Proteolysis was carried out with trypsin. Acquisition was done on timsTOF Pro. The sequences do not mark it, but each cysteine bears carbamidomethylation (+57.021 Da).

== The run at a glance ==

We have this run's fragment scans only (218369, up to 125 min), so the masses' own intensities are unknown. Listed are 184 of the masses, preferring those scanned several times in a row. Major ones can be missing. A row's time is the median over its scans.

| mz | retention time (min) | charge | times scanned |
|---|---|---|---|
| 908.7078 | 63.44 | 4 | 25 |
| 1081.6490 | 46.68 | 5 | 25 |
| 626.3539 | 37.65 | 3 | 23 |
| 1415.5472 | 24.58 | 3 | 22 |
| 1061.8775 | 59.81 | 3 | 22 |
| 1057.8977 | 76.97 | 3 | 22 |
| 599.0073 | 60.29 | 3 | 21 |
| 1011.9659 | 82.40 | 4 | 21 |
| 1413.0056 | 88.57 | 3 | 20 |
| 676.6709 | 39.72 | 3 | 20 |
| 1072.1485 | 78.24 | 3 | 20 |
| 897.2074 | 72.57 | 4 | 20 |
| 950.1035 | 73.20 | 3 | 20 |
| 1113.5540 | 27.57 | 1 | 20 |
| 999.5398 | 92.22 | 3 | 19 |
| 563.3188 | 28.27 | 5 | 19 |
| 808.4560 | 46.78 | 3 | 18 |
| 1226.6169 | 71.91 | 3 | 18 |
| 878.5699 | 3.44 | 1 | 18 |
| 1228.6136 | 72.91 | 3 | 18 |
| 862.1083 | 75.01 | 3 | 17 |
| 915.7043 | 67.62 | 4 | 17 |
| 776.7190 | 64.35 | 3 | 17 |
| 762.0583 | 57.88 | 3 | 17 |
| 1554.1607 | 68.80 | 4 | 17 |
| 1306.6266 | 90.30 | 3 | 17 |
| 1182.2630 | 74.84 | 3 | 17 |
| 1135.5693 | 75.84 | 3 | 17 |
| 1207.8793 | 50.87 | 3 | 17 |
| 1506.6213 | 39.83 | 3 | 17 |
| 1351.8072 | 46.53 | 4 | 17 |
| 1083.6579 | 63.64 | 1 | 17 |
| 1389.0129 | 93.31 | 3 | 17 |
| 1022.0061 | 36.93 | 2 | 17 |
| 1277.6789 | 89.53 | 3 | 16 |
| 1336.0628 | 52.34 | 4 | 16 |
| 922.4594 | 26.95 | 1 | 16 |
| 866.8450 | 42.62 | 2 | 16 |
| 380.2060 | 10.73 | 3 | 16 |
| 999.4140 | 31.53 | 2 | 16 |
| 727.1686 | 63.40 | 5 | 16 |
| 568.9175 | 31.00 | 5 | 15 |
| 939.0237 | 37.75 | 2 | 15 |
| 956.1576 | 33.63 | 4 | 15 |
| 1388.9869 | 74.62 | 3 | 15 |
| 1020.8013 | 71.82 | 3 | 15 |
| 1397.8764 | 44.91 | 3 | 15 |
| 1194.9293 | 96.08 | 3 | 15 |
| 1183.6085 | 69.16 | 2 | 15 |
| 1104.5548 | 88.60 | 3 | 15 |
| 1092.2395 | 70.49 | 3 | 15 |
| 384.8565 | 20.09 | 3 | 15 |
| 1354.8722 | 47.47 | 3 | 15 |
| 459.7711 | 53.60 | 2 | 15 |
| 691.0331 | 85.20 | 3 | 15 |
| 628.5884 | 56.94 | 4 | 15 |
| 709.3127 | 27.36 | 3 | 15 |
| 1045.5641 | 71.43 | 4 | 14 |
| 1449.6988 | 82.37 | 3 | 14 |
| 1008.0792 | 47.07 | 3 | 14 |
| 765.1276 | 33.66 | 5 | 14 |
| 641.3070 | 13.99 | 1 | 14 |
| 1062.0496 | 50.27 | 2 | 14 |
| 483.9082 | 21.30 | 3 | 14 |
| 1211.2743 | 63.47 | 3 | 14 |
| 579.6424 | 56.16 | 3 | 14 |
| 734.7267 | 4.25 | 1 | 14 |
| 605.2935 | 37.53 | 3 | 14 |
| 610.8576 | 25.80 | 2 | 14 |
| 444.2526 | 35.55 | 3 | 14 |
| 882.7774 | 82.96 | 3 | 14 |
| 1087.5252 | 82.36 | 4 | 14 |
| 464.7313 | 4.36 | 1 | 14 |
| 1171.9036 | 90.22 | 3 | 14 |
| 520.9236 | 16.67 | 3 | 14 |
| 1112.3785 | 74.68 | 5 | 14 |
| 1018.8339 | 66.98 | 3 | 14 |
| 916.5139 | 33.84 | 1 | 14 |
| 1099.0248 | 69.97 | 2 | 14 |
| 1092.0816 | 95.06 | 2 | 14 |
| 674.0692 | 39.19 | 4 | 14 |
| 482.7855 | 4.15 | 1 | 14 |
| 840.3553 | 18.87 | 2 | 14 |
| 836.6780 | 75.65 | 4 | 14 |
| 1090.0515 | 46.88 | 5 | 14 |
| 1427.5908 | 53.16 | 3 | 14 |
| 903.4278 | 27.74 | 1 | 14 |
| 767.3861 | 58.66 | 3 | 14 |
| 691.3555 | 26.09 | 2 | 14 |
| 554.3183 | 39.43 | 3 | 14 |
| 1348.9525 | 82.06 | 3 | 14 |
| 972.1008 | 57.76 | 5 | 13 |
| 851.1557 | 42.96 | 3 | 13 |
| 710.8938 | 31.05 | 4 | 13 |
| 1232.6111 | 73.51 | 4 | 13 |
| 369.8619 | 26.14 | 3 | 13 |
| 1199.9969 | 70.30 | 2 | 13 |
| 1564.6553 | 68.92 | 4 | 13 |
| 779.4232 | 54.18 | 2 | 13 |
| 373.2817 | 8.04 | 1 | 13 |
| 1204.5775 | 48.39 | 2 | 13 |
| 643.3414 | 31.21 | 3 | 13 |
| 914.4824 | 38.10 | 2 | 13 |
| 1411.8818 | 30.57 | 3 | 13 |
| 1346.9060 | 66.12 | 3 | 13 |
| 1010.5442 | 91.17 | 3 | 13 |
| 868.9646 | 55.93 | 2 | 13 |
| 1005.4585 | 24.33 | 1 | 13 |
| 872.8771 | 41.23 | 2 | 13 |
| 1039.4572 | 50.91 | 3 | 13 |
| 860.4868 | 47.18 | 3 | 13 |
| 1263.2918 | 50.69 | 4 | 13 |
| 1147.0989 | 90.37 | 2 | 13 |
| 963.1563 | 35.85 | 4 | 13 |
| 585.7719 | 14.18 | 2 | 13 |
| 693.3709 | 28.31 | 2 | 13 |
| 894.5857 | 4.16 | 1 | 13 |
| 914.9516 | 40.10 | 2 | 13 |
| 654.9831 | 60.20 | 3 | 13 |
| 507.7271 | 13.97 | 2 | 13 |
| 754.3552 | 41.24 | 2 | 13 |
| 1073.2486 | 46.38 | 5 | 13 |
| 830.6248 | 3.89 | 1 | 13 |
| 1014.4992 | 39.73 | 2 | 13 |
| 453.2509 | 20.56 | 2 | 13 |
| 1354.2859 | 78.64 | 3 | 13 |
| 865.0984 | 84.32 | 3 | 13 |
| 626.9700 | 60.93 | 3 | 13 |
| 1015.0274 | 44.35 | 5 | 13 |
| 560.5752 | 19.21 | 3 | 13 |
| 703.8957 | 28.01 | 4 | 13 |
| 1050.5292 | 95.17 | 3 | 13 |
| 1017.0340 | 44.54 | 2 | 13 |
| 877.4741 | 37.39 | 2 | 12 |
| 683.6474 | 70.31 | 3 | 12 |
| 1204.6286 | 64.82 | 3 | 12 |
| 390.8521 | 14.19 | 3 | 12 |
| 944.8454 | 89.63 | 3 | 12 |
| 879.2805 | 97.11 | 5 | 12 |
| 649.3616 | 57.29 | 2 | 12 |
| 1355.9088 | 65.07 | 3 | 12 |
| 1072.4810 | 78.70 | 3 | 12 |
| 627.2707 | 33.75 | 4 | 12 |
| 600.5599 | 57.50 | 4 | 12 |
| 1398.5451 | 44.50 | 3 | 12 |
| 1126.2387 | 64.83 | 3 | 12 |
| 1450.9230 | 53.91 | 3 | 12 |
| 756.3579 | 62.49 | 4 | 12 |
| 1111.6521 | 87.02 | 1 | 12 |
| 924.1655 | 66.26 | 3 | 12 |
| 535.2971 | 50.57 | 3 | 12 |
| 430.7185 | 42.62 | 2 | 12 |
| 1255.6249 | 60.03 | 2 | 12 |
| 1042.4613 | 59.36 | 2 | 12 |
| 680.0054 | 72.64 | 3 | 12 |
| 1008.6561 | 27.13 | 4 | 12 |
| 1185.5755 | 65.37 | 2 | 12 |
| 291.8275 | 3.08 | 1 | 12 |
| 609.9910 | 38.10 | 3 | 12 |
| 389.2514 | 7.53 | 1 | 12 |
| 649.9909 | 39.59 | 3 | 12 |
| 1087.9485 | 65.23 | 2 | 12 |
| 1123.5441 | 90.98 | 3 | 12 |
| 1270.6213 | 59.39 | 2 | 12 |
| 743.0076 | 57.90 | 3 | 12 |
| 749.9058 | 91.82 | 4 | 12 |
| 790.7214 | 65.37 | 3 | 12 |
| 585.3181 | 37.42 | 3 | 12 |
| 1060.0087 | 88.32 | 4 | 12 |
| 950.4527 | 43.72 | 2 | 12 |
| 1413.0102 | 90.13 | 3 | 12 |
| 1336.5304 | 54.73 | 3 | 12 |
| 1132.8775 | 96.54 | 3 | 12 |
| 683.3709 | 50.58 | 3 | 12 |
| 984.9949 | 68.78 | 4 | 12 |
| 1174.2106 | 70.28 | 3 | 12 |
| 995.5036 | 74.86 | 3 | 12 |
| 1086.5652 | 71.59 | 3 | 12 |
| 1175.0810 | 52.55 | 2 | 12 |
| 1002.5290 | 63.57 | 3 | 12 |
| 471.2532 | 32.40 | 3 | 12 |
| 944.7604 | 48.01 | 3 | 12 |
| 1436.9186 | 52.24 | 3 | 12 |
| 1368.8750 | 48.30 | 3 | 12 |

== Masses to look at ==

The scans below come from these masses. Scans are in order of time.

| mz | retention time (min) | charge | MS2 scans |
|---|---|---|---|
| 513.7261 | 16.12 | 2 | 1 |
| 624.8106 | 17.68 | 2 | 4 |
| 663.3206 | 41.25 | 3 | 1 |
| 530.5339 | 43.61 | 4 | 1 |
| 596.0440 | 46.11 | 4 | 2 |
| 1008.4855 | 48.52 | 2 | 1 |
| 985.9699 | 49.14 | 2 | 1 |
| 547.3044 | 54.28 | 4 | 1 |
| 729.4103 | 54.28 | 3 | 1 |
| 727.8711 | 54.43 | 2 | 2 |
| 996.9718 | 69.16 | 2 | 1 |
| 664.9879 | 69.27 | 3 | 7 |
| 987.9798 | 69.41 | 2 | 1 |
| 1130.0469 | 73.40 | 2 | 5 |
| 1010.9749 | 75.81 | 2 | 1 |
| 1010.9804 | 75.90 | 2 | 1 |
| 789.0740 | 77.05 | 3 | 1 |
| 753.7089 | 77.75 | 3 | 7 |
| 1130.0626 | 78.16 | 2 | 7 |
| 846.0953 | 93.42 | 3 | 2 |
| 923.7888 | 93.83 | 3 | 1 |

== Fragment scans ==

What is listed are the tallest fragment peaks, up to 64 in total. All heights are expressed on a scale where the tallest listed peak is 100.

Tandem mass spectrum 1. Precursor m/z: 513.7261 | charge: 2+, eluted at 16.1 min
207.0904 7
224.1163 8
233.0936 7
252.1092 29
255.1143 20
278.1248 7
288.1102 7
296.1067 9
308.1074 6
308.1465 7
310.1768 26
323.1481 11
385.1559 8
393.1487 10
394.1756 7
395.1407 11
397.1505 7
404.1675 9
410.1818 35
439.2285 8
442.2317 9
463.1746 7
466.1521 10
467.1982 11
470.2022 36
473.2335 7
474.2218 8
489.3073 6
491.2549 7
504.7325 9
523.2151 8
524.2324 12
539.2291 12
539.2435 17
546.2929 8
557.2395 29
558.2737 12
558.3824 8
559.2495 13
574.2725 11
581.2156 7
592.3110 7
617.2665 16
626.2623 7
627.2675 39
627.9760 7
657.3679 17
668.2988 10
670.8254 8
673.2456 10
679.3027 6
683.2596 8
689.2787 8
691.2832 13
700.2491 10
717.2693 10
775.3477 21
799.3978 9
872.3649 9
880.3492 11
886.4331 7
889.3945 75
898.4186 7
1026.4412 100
Leading candidate: HSANFCYK (99%)
Explained peaks:
207.0904	b(2)-H2O
278.1248	b(3)-H2O
310.1768	y(2)
393.1487	b(4)-NH3
410.1818	b(4)
470.2022	y(3)
539.2291	b(5)-H2O
557.2395	b(5)
617.2665	y(4)
689.2787	a(6)
700.2491	b(6)-NH3
717.2693	b(6)
872.3649	y(7)-NH3
880.3492	b(7)
889.3945	y(7)
1026.4412	precursor

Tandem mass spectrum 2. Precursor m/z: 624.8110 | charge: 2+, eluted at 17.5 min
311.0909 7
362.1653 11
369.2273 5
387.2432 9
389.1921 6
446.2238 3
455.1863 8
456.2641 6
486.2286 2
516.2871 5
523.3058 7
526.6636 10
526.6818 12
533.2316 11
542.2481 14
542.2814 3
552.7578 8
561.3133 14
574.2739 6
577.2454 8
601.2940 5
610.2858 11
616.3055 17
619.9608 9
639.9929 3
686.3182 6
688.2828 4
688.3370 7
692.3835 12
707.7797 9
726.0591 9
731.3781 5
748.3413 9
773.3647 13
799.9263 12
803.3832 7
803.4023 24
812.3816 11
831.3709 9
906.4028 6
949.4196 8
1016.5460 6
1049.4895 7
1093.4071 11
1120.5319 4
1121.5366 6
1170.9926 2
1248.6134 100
Leading candidate: KADVFNQPDSK (98%)
Explained peaks:
446.2238	y(4)
561.3133	b(5)
574.2739	y(5)
616.3055	precursor-NH3^2
688.3370	y(6)
803.4023	b(7)
1049.4895	y(9)
1120.5319	y(10)
1121.5366	y(10) 13C
1248.6134	precursor

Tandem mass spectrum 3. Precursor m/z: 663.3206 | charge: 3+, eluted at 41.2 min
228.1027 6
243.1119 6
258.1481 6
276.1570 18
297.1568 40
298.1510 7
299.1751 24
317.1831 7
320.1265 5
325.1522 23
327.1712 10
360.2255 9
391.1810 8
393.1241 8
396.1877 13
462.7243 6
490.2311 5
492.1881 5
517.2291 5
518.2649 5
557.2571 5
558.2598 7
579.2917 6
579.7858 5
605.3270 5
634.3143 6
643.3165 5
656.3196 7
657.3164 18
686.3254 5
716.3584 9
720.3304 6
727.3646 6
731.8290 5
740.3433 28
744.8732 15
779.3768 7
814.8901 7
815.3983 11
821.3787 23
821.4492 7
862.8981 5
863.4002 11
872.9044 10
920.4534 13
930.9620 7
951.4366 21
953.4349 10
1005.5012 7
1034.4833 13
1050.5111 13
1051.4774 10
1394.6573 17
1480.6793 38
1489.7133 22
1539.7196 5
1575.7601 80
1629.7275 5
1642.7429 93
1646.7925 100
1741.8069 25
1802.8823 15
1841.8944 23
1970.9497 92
Leading candidate: QGGVASGFQHVVTNDMNVK (99%)
Explained peaks:
243.1119	b(3)
258.1481	internal VAS
325.1522	b(4)-NH3
360.2255	y(3)
396.1877	b(5)-NH3
557.2571	b(7)
634.3143	y(11)-NH3^2
657.3164	precursor-H2O^3
686.3254	b(8)-H2O
716.3584	y(12)^2
720.3304	y(6)
740.3433	b(15)-H2O^2
744.8732	y(13)^2
779.3768	y(14)-H2O^2
814.8901	b(16)^2
815.3983	y(15)-NH3^2
821.3787	y(7)
862.8981	b(17)-H2O^2
863.4002	b(17)-NH3^2
920.4534	y(8)
951.4366	b(10)-H2O
1050.5111	b(11)-H2O
1051.4774	b(11)-NH3
1480.6793	b(15)-NH3
1575.7601	y(14)
1646.7925	y(15)
1802.8823	y(17)
1841.8944	b(18)

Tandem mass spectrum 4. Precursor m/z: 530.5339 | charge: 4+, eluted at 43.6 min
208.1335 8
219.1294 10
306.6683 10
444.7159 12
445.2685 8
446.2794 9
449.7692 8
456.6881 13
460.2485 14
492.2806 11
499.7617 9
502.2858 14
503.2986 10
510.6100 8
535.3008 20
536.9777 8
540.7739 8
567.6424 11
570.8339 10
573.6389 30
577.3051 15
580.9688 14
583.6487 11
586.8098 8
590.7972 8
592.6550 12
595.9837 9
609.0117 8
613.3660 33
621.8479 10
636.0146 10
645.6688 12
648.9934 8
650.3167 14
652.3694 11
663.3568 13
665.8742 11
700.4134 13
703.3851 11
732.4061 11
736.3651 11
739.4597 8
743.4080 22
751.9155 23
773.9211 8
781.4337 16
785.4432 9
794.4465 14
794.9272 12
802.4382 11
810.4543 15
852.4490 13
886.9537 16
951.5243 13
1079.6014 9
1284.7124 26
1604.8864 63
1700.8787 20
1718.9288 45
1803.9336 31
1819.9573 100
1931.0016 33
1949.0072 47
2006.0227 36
Leading candidate: LGETDTSLYRPALEELRR (90%)
Explained peaks:
492.2806	y(8)^2
535.3008	y(13)^3
573.6389	y(14)^3
648.9934	b(17)^3
743.4080	y(12)-NH3^2
751.9155	y(12)^2
802.4382	y(13)^2
1284.7124	y(10)-H2O
1700.8787	y(14)-H2O
1718.9288	y(14)
1819.9573	y(15)
1931.0016	y(16)-H2O
1949.0072	y(16)
2006.0227	y(17)

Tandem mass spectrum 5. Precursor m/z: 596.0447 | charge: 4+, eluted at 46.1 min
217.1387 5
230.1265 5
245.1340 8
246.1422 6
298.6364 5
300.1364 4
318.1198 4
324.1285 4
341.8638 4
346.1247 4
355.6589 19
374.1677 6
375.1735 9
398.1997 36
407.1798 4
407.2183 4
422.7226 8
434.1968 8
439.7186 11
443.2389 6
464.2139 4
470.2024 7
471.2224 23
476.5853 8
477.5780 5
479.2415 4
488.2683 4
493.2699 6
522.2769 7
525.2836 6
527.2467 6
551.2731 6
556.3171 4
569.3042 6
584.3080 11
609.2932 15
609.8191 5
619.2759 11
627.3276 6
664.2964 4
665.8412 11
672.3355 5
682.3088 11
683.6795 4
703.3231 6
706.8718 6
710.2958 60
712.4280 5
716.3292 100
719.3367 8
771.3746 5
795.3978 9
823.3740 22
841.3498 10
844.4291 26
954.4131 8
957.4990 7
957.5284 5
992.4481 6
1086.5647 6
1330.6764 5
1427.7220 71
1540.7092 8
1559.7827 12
Leading candidate: ICANHNIFPVM[Oxidation]E[Dehydrated]LKPNAGSDR (30%) / ICANHNIFP[Oxidation]VME[Dehydrated]LKPNAGSDR (5%) / something else (65%)
Explained peaks under the best match:
298.6364	b(5)^2
355.6589	b(6)^2
422.7226	y(8)^2
434.1968	y(4)
471.2224	internal VM[Oxidation]E[Dehydrated]L
619.2759	y(6)
682.3088	a(6)
710.2958	b(6)
716.3292	y(7)
771.3746	y(14)-NH3^2
823.3740	b(7)
844.4291	y(8)
957.4990	y(9)

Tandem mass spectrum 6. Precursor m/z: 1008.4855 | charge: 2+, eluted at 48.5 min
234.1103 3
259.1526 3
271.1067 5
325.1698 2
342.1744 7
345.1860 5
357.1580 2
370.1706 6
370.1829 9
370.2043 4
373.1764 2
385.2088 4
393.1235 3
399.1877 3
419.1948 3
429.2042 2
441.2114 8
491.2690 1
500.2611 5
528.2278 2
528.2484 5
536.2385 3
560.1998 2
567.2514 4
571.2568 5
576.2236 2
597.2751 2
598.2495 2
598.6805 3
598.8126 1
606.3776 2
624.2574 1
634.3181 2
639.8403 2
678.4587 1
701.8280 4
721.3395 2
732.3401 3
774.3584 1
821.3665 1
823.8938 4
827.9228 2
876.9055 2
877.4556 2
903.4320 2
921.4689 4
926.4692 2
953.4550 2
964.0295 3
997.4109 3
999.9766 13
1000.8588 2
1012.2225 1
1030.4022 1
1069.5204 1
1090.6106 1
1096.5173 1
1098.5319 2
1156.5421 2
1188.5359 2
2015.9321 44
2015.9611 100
Leading candidate: [Formyl]-QGGVASGFQHVVTNDMNVK (40%) / something else (60%)
Explained peaks:
271.1067	b(3)
370.1706	b(4)
441.2114	b(5)
491.2690	y(4)
528.2484	b(6)
567.2514	b(7)-H2O
634.3181	y(11)-NH3^2
732.3401	b(8)
821.3665	y(7)
823.8938	y(15)^2
876.9055	b(17)-H2O^2
903.4320	y(8)-NH3
921.4689	y(18)-H2O^2
999.9766	precursor-NH3^2
1096.5173	b(11)
2015.9611	precursor

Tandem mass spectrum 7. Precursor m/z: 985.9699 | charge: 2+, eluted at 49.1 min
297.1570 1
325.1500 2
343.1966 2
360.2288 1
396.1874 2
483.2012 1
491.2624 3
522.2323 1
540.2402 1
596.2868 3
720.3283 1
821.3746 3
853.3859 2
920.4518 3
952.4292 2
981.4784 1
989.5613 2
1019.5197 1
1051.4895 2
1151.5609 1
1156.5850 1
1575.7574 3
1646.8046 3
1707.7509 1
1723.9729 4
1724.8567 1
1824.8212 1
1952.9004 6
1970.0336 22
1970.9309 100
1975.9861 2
Against scan 3, the neutral mass is about 17.01 Da lighter. Shared peaks include that scan's y(3), y(6), y(7), y(8), y(14) and y(15). Moved by the same mass: scan 3's b(7) to 540.2402.
Leading candidate: [Gln->pyro-Glu]-QGGVASGFQHVVTNDMNVK (99%)
Explained peaks:
297.1570	a(4)
325.1500	b(4)
343.1966	y(3)-NH3
360.2288	y(3)
396.1874	b(5)
491.2624	y(4)
522.2323	b(7)-H2O
540.2402	b(7)
720.3283	y(6)
821.3746	y(7)
920.4518	y(8)
952.4292	b(10)
1019.5197	y(9)
1051.4895	b(11)
1156.5850	y(10)
1575.7574	y(14)
1646.8046	y(15)
1707.7509	b(17)-H2O
1824.8212	b(18)
1970.9309	precursor

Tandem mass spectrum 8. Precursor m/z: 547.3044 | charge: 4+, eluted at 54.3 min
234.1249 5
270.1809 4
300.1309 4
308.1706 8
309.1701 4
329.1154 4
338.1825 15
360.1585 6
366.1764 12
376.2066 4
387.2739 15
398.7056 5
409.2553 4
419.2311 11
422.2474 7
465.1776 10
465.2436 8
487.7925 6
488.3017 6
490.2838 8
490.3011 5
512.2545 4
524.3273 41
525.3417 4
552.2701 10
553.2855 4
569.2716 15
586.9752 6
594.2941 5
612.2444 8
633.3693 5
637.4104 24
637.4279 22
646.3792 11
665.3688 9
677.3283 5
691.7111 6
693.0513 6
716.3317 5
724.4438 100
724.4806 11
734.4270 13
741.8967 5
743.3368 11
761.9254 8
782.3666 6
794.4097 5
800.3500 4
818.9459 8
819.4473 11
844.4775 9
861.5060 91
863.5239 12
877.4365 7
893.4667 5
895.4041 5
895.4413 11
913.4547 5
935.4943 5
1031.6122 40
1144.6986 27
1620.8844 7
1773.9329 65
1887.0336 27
Leading candidate: no reliable match

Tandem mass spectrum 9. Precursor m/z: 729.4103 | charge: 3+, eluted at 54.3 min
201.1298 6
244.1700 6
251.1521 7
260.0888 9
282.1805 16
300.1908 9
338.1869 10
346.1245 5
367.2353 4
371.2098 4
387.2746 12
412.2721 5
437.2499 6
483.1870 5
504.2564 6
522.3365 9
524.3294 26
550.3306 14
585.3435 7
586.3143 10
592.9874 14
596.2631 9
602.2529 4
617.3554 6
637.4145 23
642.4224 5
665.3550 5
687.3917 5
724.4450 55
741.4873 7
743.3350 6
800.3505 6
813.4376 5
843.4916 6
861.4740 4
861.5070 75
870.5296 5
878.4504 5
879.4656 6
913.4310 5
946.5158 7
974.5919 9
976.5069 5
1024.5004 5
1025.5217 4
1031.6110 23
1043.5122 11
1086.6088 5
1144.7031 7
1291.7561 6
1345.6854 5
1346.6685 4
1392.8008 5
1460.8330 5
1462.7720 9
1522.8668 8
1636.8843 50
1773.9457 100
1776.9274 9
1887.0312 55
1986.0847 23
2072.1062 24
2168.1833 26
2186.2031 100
Leading candidate: none found

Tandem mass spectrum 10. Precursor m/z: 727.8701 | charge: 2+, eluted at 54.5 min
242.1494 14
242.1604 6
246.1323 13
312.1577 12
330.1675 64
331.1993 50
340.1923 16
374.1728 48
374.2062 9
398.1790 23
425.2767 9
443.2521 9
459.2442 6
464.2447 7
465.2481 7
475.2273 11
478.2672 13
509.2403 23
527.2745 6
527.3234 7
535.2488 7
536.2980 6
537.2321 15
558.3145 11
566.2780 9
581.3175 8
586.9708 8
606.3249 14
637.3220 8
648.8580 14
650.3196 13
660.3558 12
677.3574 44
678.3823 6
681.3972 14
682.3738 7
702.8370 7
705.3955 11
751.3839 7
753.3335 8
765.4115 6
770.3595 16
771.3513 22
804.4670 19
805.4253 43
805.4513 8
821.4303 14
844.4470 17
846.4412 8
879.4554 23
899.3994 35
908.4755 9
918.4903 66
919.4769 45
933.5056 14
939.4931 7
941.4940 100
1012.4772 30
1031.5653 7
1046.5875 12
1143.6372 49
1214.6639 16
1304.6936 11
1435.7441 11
Leading candidate: TDLLLEGFNNYR (80%) / something else (20%)
Explained peaks:
312.1577	b(3)-H2O
330.1675	b(3)
443.2521	b(4)
566.2780	y(4)
753.3335	y(6)-NH3
770.3595	y(6)
899.3994	y(7)
1012.4772	y(8)

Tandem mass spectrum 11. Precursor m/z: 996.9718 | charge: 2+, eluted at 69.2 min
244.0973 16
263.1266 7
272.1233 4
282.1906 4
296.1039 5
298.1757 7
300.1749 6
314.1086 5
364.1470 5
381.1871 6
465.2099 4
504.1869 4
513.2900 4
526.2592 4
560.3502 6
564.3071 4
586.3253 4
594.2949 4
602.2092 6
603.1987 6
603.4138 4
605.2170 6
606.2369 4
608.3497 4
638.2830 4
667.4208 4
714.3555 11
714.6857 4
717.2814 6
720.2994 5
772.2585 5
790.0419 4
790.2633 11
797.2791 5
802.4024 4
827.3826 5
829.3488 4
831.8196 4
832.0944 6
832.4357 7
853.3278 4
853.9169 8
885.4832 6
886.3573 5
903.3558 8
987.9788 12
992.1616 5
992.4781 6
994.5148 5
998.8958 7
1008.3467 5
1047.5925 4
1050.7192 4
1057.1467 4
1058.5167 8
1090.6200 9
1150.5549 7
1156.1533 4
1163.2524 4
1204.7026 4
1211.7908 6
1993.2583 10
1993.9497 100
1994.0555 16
Leading candidate: AGDADGDGMLGLDEFAVLVK (60%) / something else (40%)
Explained peaks:
244.0973	b(3)
602.2092	b(7)
772.2585	b(9)-H2O
903.3558	b(10)
987.9788	precursor-H2O^2
1090.6200	y(10)

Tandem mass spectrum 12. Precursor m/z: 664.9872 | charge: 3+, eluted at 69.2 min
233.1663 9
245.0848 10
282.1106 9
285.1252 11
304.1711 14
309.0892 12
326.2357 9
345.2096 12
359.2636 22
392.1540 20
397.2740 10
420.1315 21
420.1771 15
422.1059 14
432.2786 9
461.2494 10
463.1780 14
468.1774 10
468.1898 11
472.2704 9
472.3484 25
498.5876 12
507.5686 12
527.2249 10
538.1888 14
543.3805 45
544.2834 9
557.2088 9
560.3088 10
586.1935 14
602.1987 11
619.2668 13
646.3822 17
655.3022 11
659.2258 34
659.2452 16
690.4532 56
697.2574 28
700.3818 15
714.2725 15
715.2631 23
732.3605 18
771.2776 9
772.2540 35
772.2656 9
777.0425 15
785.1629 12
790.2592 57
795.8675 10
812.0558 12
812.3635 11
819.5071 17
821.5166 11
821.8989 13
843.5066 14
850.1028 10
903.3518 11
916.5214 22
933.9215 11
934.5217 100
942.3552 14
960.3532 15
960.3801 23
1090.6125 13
Leading candidate: AGDADGDGMLGLDEFAVLVK (90%)
Explained peaks:
359.2636	y(3)
602.1987	b(7)
659.2258	b(8)
772.2540	b(9)-H2O
790.2592	b(9)
903.3518	b(10)
942.3552	b(11)-H2O
960.3801	b(11)
1090.6125	y(10)

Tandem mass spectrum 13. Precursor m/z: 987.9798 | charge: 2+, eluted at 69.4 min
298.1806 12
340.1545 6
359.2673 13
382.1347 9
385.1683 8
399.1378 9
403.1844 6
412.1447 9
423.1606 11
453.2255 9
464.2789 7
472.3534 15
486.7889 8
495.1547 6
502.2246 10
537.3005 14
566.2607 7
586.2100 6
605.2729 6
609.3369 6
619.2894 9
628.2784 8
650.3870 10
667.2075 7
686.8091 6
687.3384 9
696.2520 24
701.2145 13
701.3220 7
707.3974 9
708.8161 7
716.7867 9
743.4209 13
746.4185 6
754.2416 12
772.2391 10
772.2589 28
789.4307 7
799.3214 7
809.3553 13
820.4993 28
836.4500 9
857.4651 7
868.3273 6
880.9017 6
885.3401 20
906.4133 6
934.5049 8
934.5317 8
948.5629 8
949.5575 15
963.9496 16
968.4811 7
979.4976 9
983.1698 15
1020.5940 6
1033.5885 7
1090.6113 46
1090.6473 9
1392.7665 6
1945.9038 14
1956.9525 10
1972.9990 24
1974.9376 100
Leading candidate: AGD[Dehydrated]ADGDGMLGLDEFAVLVK (15%) / AGDAD[Dehydrated]GDGMLGLDEFAVLVK (15%) / AGDADGD[Dehydrated]GMLGLDEFAVLVK (5%) / something else (65%)
Explained peaks under the best match:
359.2673	y(3)
412.1447	b(5)
537.3005	y(10)-NH3^2
754.2416	b(9)-H2O
772.2589	b(9)
885.3401	b(10)
1033.5885	y(9)
1090.6113	y(10)
1974.9376	precursor

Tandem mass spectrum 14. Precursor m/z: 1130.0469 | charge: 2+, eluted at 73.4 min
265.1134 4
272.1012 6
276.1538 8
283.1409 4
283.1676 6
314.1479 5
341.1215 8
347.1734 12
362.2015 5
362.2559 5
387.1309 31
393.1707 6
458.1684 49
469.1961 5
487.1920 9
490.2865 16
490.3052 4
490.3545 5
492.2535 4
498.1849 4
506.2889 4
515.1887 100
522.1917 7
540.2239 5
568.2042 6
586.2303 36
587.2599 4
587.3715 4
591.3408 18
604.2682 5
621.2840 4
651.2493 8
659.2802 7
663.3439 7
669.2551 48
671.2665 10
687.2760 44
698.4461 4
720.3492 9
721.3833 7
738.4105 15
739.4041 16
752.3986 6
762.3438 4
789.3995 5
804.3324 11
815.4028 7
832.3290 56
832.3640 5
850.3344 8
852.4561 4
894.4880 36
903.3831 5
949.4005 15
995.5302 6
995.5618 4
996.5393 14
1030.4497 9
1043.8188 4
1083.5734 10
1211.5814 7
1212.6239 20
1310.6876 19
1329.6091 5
Leading candidate: WGEAGADYVVESTGVFTTIEK (90%)
Explained peaks:
276.1538	y(2)
490.2865	y(4)
591.3408	y(5)
659.2802	a(7)
669.2551	b(7)-H2O
687.2760	b(7)
721.3833	y(6)-NH3
738.4105	y(6)
832.3290	b(8)-H2O
850.3344	b(8)
894.4880	y(8)
949.4005	b(9)
995.5302	y(9)
1030.4497	b(10)-H2O
1310.6876	y(12)

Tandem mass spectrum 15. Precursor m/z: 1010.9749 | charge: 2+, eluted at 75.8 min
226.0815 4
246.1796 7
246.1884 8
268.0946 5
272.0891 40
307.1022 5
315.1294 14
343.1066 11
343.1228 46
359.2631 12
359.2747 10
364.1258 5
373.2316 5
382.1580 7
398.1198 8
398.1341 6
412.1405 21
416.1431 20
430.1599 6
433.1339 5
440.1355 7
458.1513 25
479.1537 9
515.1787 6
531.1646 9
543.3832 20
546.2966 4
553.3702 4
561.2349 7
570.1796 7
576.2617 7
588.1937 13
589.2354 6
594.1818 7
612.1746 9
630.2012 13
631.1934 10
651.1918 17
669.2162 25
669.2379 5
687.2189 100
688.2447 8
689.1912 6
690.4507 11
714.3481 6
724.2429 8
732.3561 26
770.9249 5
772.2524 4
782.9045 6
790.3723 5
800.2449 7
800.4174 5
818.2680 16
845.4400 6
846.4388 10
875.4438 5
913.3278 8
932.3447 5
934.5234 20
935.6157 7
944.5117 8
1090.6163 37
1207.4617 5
Compared with scan 12, this peptide measures about 28.00 Da heavier. Shared peaks include that scan's y(3) and y(10). Shifted by that mass: that scan's b(7) to 630.2012, b(8) to 687.2189, b(9) to 818.2680.
Leading candidate: [Formyl]-AGDADGDGMLGLDEFAVLVK (90%)
Explained peaks:
246.1796	y(2)
272.0891	b(3)
315.1294	a(4)
343.1228	b(4)
359.2631	y(3)
430.1599	a(5)
440.1355	b(5)-H2O
458.1513	b(5)
515.1787	b(6)
630.2012	b(7)
669.2162	b(8)-H2O
687.2189	b(8)
800.2449	b(9)-H2O
818.2680	b(9)
875.4438	y(17)^2
913.3278	b(10)-H2O
1090.6163	y(10)

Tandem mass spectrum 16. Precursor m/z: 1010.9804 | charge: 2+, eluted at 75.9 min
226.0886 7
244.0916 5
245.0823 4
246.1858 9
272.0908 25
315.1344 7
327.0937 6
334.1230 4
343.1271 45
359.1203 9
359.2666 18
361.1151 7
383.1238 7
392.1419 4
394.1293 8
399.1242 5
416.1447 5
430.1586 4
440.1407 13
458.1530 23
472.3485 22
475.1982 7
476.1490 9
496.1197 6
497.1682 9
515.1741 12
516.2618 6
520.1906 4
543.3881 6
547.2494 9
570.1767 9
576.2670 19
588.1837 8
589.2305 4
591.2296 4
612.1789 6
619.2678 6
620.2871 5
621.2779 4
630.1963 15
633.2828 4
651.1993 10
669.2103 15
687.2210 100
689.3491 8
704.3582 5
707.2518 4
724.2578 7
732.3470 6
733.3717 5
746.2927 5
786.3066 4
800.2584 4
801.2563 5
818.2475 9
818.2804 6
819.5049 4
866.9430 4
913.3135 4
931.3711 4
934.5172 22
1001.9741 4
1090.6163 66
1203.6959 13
Same precursor as scan 15 and at about the same time. Shared peaks include that scan's b(4), b(5), b(6), b(7), b(8), y(2), y(3) and y(10).
Leading candidate: [Formyl]-AGDADGDGMLGLDEFAVLVK (90%)
Explained peaks:
244.0916	a(3)
246.1858	y(2)
272.0908	b(3)
343.1271	b(4)
359.1203	internal GDAD
359.2666	y(3)
430.1586	a(5)
440.1407	b(5)-H2O
458.1530	b(5)
497.1682	b(6)-H2O
515.1741	b(6)
612.1789	b(7)-H2O
630.1963	b(7)
669.2103	b(8)-H2O
687.2210	b(8)
800.2584	b(9)-H2O
818.2475	b(9)
866.9430	y(17)-NH3^2
1001.9741	precursor-H2O^2
1090.6163	y(10)
1203.6959	y(11)

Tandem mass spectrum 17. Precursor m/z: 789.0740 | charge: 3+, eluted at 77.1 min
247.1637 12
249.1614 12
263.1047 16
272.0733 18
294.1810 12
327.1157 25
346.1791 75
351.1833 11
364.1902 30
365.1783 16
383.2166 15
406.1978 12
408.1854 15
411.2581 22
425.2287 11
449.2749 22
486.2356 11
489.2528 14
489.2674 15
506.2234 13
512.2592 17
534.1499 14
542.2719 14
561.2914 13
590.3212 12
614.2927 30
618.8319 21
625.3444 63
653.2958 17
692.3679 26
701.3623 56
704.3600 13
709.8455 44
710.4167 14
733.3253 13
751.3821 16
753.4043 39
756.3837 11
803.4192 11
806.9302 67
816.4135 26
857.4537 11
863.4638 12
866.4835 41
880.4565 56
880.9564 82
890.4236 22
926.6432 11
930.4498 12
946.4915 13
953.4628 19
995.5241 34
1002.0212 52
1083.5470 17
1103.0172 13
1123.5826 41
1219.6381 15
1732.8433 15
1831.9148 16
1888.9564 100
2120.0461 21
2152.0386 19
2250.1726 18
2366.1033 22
Leading candidate: LSYLEFTQFLQELQLEHAR (99%)
Explained peaks:
346.1791	b(3)-H2O
364.1902	b(3)
383.2166	y(3)
406.1978	internal YLE
425.2287	y(7)-NH3^2
489.2674	y(8)-H2O^2
506.2234	internal EFTQ
512.2592	y(4)
618.8319	y(10)^2
625.3444	y(5)
692.3679	y(11)^2
751.3821	y(18)^3
753.4043	y(6)
806.9302	y(13)^2
866.4835	y(7)
880.4565	y(14)^2
880.9564	y(14)^2 13C
995.5241	y(8)
1123.5826	y(9)
1219.6381	y(10)-NH3
1888.9564	y(15)
2120.0461	b(17)

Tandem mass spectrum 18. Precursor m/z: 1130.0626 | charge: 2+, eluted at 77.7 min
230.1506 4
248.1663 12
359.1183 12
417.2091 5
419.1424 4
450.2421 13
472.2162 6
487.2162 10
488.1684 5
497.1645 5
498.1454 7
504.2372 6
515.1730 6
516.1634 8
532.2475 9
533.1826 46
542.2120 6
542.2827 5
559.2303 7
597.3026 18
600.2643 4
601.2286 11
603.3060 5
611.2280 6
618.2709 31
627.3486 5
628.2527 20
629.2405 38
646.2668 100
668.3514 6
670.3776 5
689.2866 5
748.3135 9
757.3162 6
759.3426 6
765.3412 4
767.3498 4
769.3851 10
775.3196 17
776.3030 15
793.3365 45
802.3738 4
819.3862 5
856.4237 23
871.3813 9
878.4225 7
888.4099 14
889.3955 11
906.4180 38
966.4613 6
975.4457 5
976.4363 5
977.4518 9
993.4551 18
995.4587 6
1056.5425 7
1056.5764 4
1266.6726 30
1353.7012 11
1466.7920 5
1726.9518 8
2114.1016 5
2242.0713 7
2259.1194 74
Leading candidate: PSEANIFM[Oxidation]SPISISTAFAMTK (85%) / something else (15%)
Explained peaks:
230.1506	y(2)-H2O
450.2421	y(4)
597.3026	y(5)
668.3514	y(6)
769.3851	y(7)
856.4237	y(8)
906.4180	b(8)
1056.5425	y(10)
1266.6726	y(12)
1353.7012	y(13)

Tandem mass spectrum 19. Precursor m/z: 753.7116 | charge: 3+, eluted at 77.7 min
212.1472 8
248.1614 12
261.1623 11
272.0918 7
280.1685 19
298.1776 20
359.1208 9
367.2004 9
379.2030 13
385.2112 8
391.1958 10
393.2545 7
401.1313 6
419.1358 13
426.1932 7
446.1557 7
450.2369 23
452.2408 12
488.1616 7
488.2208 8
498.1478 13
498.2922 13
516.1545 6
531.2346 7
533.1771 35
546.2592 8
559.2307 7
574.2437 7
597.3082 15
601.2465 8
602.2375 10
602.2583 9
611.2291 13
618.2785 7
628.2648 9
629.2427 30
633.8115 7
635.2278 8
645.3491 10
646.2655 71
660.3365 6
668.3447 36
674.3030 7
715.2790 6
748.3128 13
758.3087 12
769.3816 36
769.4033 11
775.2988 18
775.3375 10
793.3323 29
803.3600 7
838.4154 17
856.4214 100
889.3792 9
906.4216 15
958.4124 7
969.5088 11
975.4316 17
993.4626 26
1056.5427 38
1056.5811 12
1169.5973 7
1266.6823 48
Same neutral mass as scan 18, at another charge and at about the same time. Shared peaks include scan 18's y(4), y(5), y(6), y(8), y(10) and y(12).
Leading candidate: PSEANIFM[Oxidation]SPISISTAFAMTK (90%) / P[Oxidation]SEANIFMSPISISTAFAMTK (10%)
Explained peaks under the best match:
248.1614	y(2)
280.1685	internal SPI-H2O
298.1776	internal SPI
379.2030	y(3)
385.2112	internal SPIS
391.1958	internal TAFA
450.2369	y(4)
498.2922	internal PISIS
597.3082	y(5)
668.3447	y(6)
838.4154	y(8)-H2O
856.4214	y(8)
889.3792	b(8)-NH3
969.5088	y(9)
975.4316	b(9)-H2O
1056.5427	y(10)
1266.6823	y(12)

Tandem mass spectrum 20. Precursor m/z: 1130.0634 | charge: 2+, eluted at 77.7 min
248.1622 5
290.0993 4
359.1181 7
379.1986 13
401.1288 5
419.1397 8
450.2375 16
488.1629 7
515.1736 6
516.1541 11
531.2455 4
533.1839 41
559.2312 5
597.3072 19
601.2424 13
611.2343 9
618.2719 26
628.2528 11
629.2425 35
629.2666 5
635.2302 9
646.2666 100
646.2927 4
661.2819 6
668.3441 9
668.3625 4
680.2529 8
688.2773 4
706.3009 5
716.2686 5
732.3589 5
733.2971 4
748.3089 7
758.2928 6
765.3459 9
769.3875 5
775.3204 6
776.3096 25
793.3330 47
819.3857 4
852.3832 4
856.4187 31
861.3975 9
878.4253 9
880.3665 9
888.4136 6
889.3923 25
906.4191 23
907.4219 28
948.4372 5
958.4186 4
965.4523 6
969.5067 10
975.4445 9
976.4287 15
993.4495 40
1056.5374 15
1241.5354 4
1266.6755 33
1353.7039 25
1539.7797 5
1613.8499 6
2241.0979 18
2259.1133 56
Same neutral mass as scan 19, in a different charge state and at about the same time. The peaks in common include that scan's y(3), y(4), y(5), y(6), y(8), y(9), y(10) and y(12).
Leading candidate: PSEANIFM[Oxidation]SPISISTAFAMTK (90%)
Explained peaks:
248.1622	y(2)
379.1986	y(3)
450.2375	y(4)
597.3072	y(5)
668.3441	y(6)
769.3875	y(7)
856.4187	y(8)
969.5067	y(9)
993.4495	b(9)
1056.5374	y(10)
1266.6755	y(12)
1353.7039	y(13)
2259.1133	precursor

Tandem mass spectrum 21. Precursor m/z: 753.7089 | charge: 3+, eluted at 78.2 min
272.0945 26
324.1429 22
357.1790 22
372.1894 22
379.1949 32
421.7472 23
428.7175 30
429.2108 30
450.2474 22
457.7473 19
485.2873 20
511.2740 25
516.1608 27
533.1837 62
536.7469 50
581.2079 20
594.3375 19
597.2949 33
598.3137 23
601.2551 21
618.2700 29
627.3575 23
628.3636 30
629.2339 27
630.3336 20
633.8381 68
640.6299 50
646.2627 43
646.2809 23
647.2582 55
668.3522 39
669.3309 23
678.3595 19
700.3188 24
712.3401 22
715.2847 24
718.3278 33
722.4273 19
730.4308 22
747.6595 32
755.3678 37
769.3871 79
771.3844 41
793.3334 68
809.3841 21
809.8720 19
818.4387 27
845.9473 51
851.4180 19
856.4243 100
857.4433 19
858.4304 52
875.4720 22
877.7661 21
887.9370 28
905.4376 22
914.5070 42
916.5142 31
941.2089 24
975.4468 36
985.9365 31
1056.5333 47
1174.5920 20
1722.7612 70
The same neutral mass as scan 18, in a different charge state and at about the same time. Recurring here: that scan's y(5), y(6), y(7), y(8) and y(10).
Leading candidate: PSEANIFM[Oxidation]SPISISTAFAMTK (85%) / something else (15%)
Explained peaks:
379.1949	y(3)
428.7175	y(8)^2
597.2949	y(5)
633.8381	y(12)^2
668.3522	y(6)
769.3871	y(7)
856.4243	y(8)
1056.5333	y(10)

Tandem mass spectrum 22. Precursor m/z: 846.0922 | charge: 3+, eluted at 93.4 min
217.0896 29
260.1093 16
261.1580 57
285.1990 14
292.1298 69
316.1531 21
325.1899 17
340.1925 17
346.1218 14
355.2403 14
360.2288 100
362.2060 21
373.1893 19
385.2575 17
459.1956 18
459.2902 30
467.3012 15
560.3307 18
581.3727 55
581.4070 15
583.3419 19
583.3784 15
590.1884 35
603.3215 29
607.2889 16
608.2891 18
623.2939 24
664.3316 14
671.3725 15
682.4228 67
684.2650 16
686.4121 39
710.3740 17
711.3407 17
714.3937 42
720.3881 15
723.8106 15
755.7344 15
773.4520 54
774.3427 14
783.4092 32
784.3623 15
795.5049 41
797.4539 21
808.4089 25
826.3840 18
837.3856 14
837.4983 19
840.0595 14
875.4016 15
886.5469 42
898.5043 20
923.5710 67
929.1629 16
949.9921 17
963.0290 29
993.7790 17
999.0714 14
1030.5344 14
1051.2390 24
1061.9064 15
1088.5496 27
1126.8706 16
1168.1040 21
Leading candidate: MAGLLDLSIDESEEFLSNLVVNK (90%)
Explained peaks:
260.1093	b(3)
261.1580	y(2)
316.1531	internal DLS
360.2288	y(3)
373.1893	b(4)
459.2902	y(4)
686.4121	y(6)
714.3937	b(7)
773.4520	y(7)
783.4092	b(8)-H2O
886.5469	y(8)

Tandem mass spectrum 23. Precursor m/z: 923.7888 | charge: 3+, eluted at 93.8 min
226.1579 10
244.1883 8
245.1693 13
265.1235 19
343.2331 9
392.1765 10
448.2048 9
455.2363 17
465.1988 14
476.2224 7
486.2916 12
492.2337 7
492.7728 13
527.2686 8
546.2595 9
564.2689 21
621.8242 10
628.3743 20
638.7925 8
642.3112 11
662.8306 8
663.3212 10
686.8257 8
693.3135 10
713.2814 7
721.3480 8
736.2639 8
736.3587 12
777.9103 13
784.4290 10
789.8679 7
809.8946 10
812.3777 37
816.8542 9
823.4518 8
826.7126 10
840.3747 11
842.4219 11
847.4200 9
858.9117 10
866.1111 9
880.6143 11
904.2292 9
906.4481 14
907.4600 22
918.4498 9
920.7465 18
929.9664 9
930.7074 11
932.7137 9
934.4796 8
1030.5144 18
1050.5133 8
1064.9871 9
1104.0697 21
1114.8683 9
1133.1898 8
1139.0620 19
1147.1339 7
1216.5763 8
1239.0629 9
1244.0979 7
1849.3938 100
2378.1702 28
Leading candidate: VEYTAFEDGM[Oxidation]HLLEVLYDDVAVPK (90%)
Explained peaks:
343.2331	y(3)
392.1765	b(3)
546.2595	b(5)-H2O
564.2689	b(5)
628.3743	y(6)
693.3135	b(6)-H2O
812.3777	a(7)
840.3747	b(7)
906.4481	y(8)
1139.0620	y(20)^2
2378.1702	y(21)

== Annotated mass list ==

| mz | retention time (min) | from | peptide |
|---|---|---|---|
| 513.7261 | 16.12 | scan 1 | HSANFCYK |
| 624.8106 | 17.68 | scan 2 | KADVFNQPDSK |
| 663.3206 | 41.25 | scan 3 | QGGVASGFQHVVTNDMNVK |
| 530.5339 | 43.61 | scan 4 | LGETDTSLYRPALEELRR |
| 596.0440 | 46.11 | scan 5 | ICANHNIFPVM[Oxidation]E[Dehydrated]LKPNAGSDR (only a guess) |
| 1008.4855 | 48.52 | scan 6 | [Formyl]-QGGVASGFQHVVTNDMNVK (only a guess) |
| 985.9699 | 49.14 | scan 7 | [Gln->pyro-Glu]-QGGVASGFQHVVTNDMNVK |
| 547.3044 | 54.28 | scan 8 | unassigned |
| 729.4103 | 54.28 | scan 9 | unassigned |
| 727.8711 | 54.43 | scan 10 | TDLLLEGFNNYR (uncertain) |
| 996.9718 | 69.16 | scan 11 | AGDADGDGMLGLDEFAVLVK (uncertain) |
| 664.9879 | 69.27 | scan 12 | AGDADGDGMLGLDEFAVLVK |
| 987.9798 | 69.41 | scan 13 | AGD[Dehydrated]ADGDGMLGLDEFAVLVK (only a guess) |
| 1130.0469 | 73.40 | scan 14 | WGEAGADYVVESTGVFTTIEK |
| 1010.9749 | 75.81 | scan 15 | [Formyl]-AGDADGDGMLGLDEFAVLVK |
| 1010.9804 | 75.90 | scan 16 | [Formyl]-AGDADGDGMLGLDEFAVLVK |
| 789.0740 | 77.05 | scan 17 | LSYLEFTQFLQELQLEHAR |
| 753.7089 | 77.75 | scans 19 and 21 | PSEANIFM[Oxidation]SPISISTAFAMTK (site uncertain) |
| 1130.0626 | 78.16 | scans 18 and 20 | PSEANIFM[Oxidation]SPISISTAFAMTK |
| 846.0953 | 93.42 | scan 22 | MAGLLDLSIDESEEFLSNLVVNK |
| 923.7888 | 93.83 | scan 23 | VEYTAFEDGM[Oxidation]HLLEVLYDDVAVPK |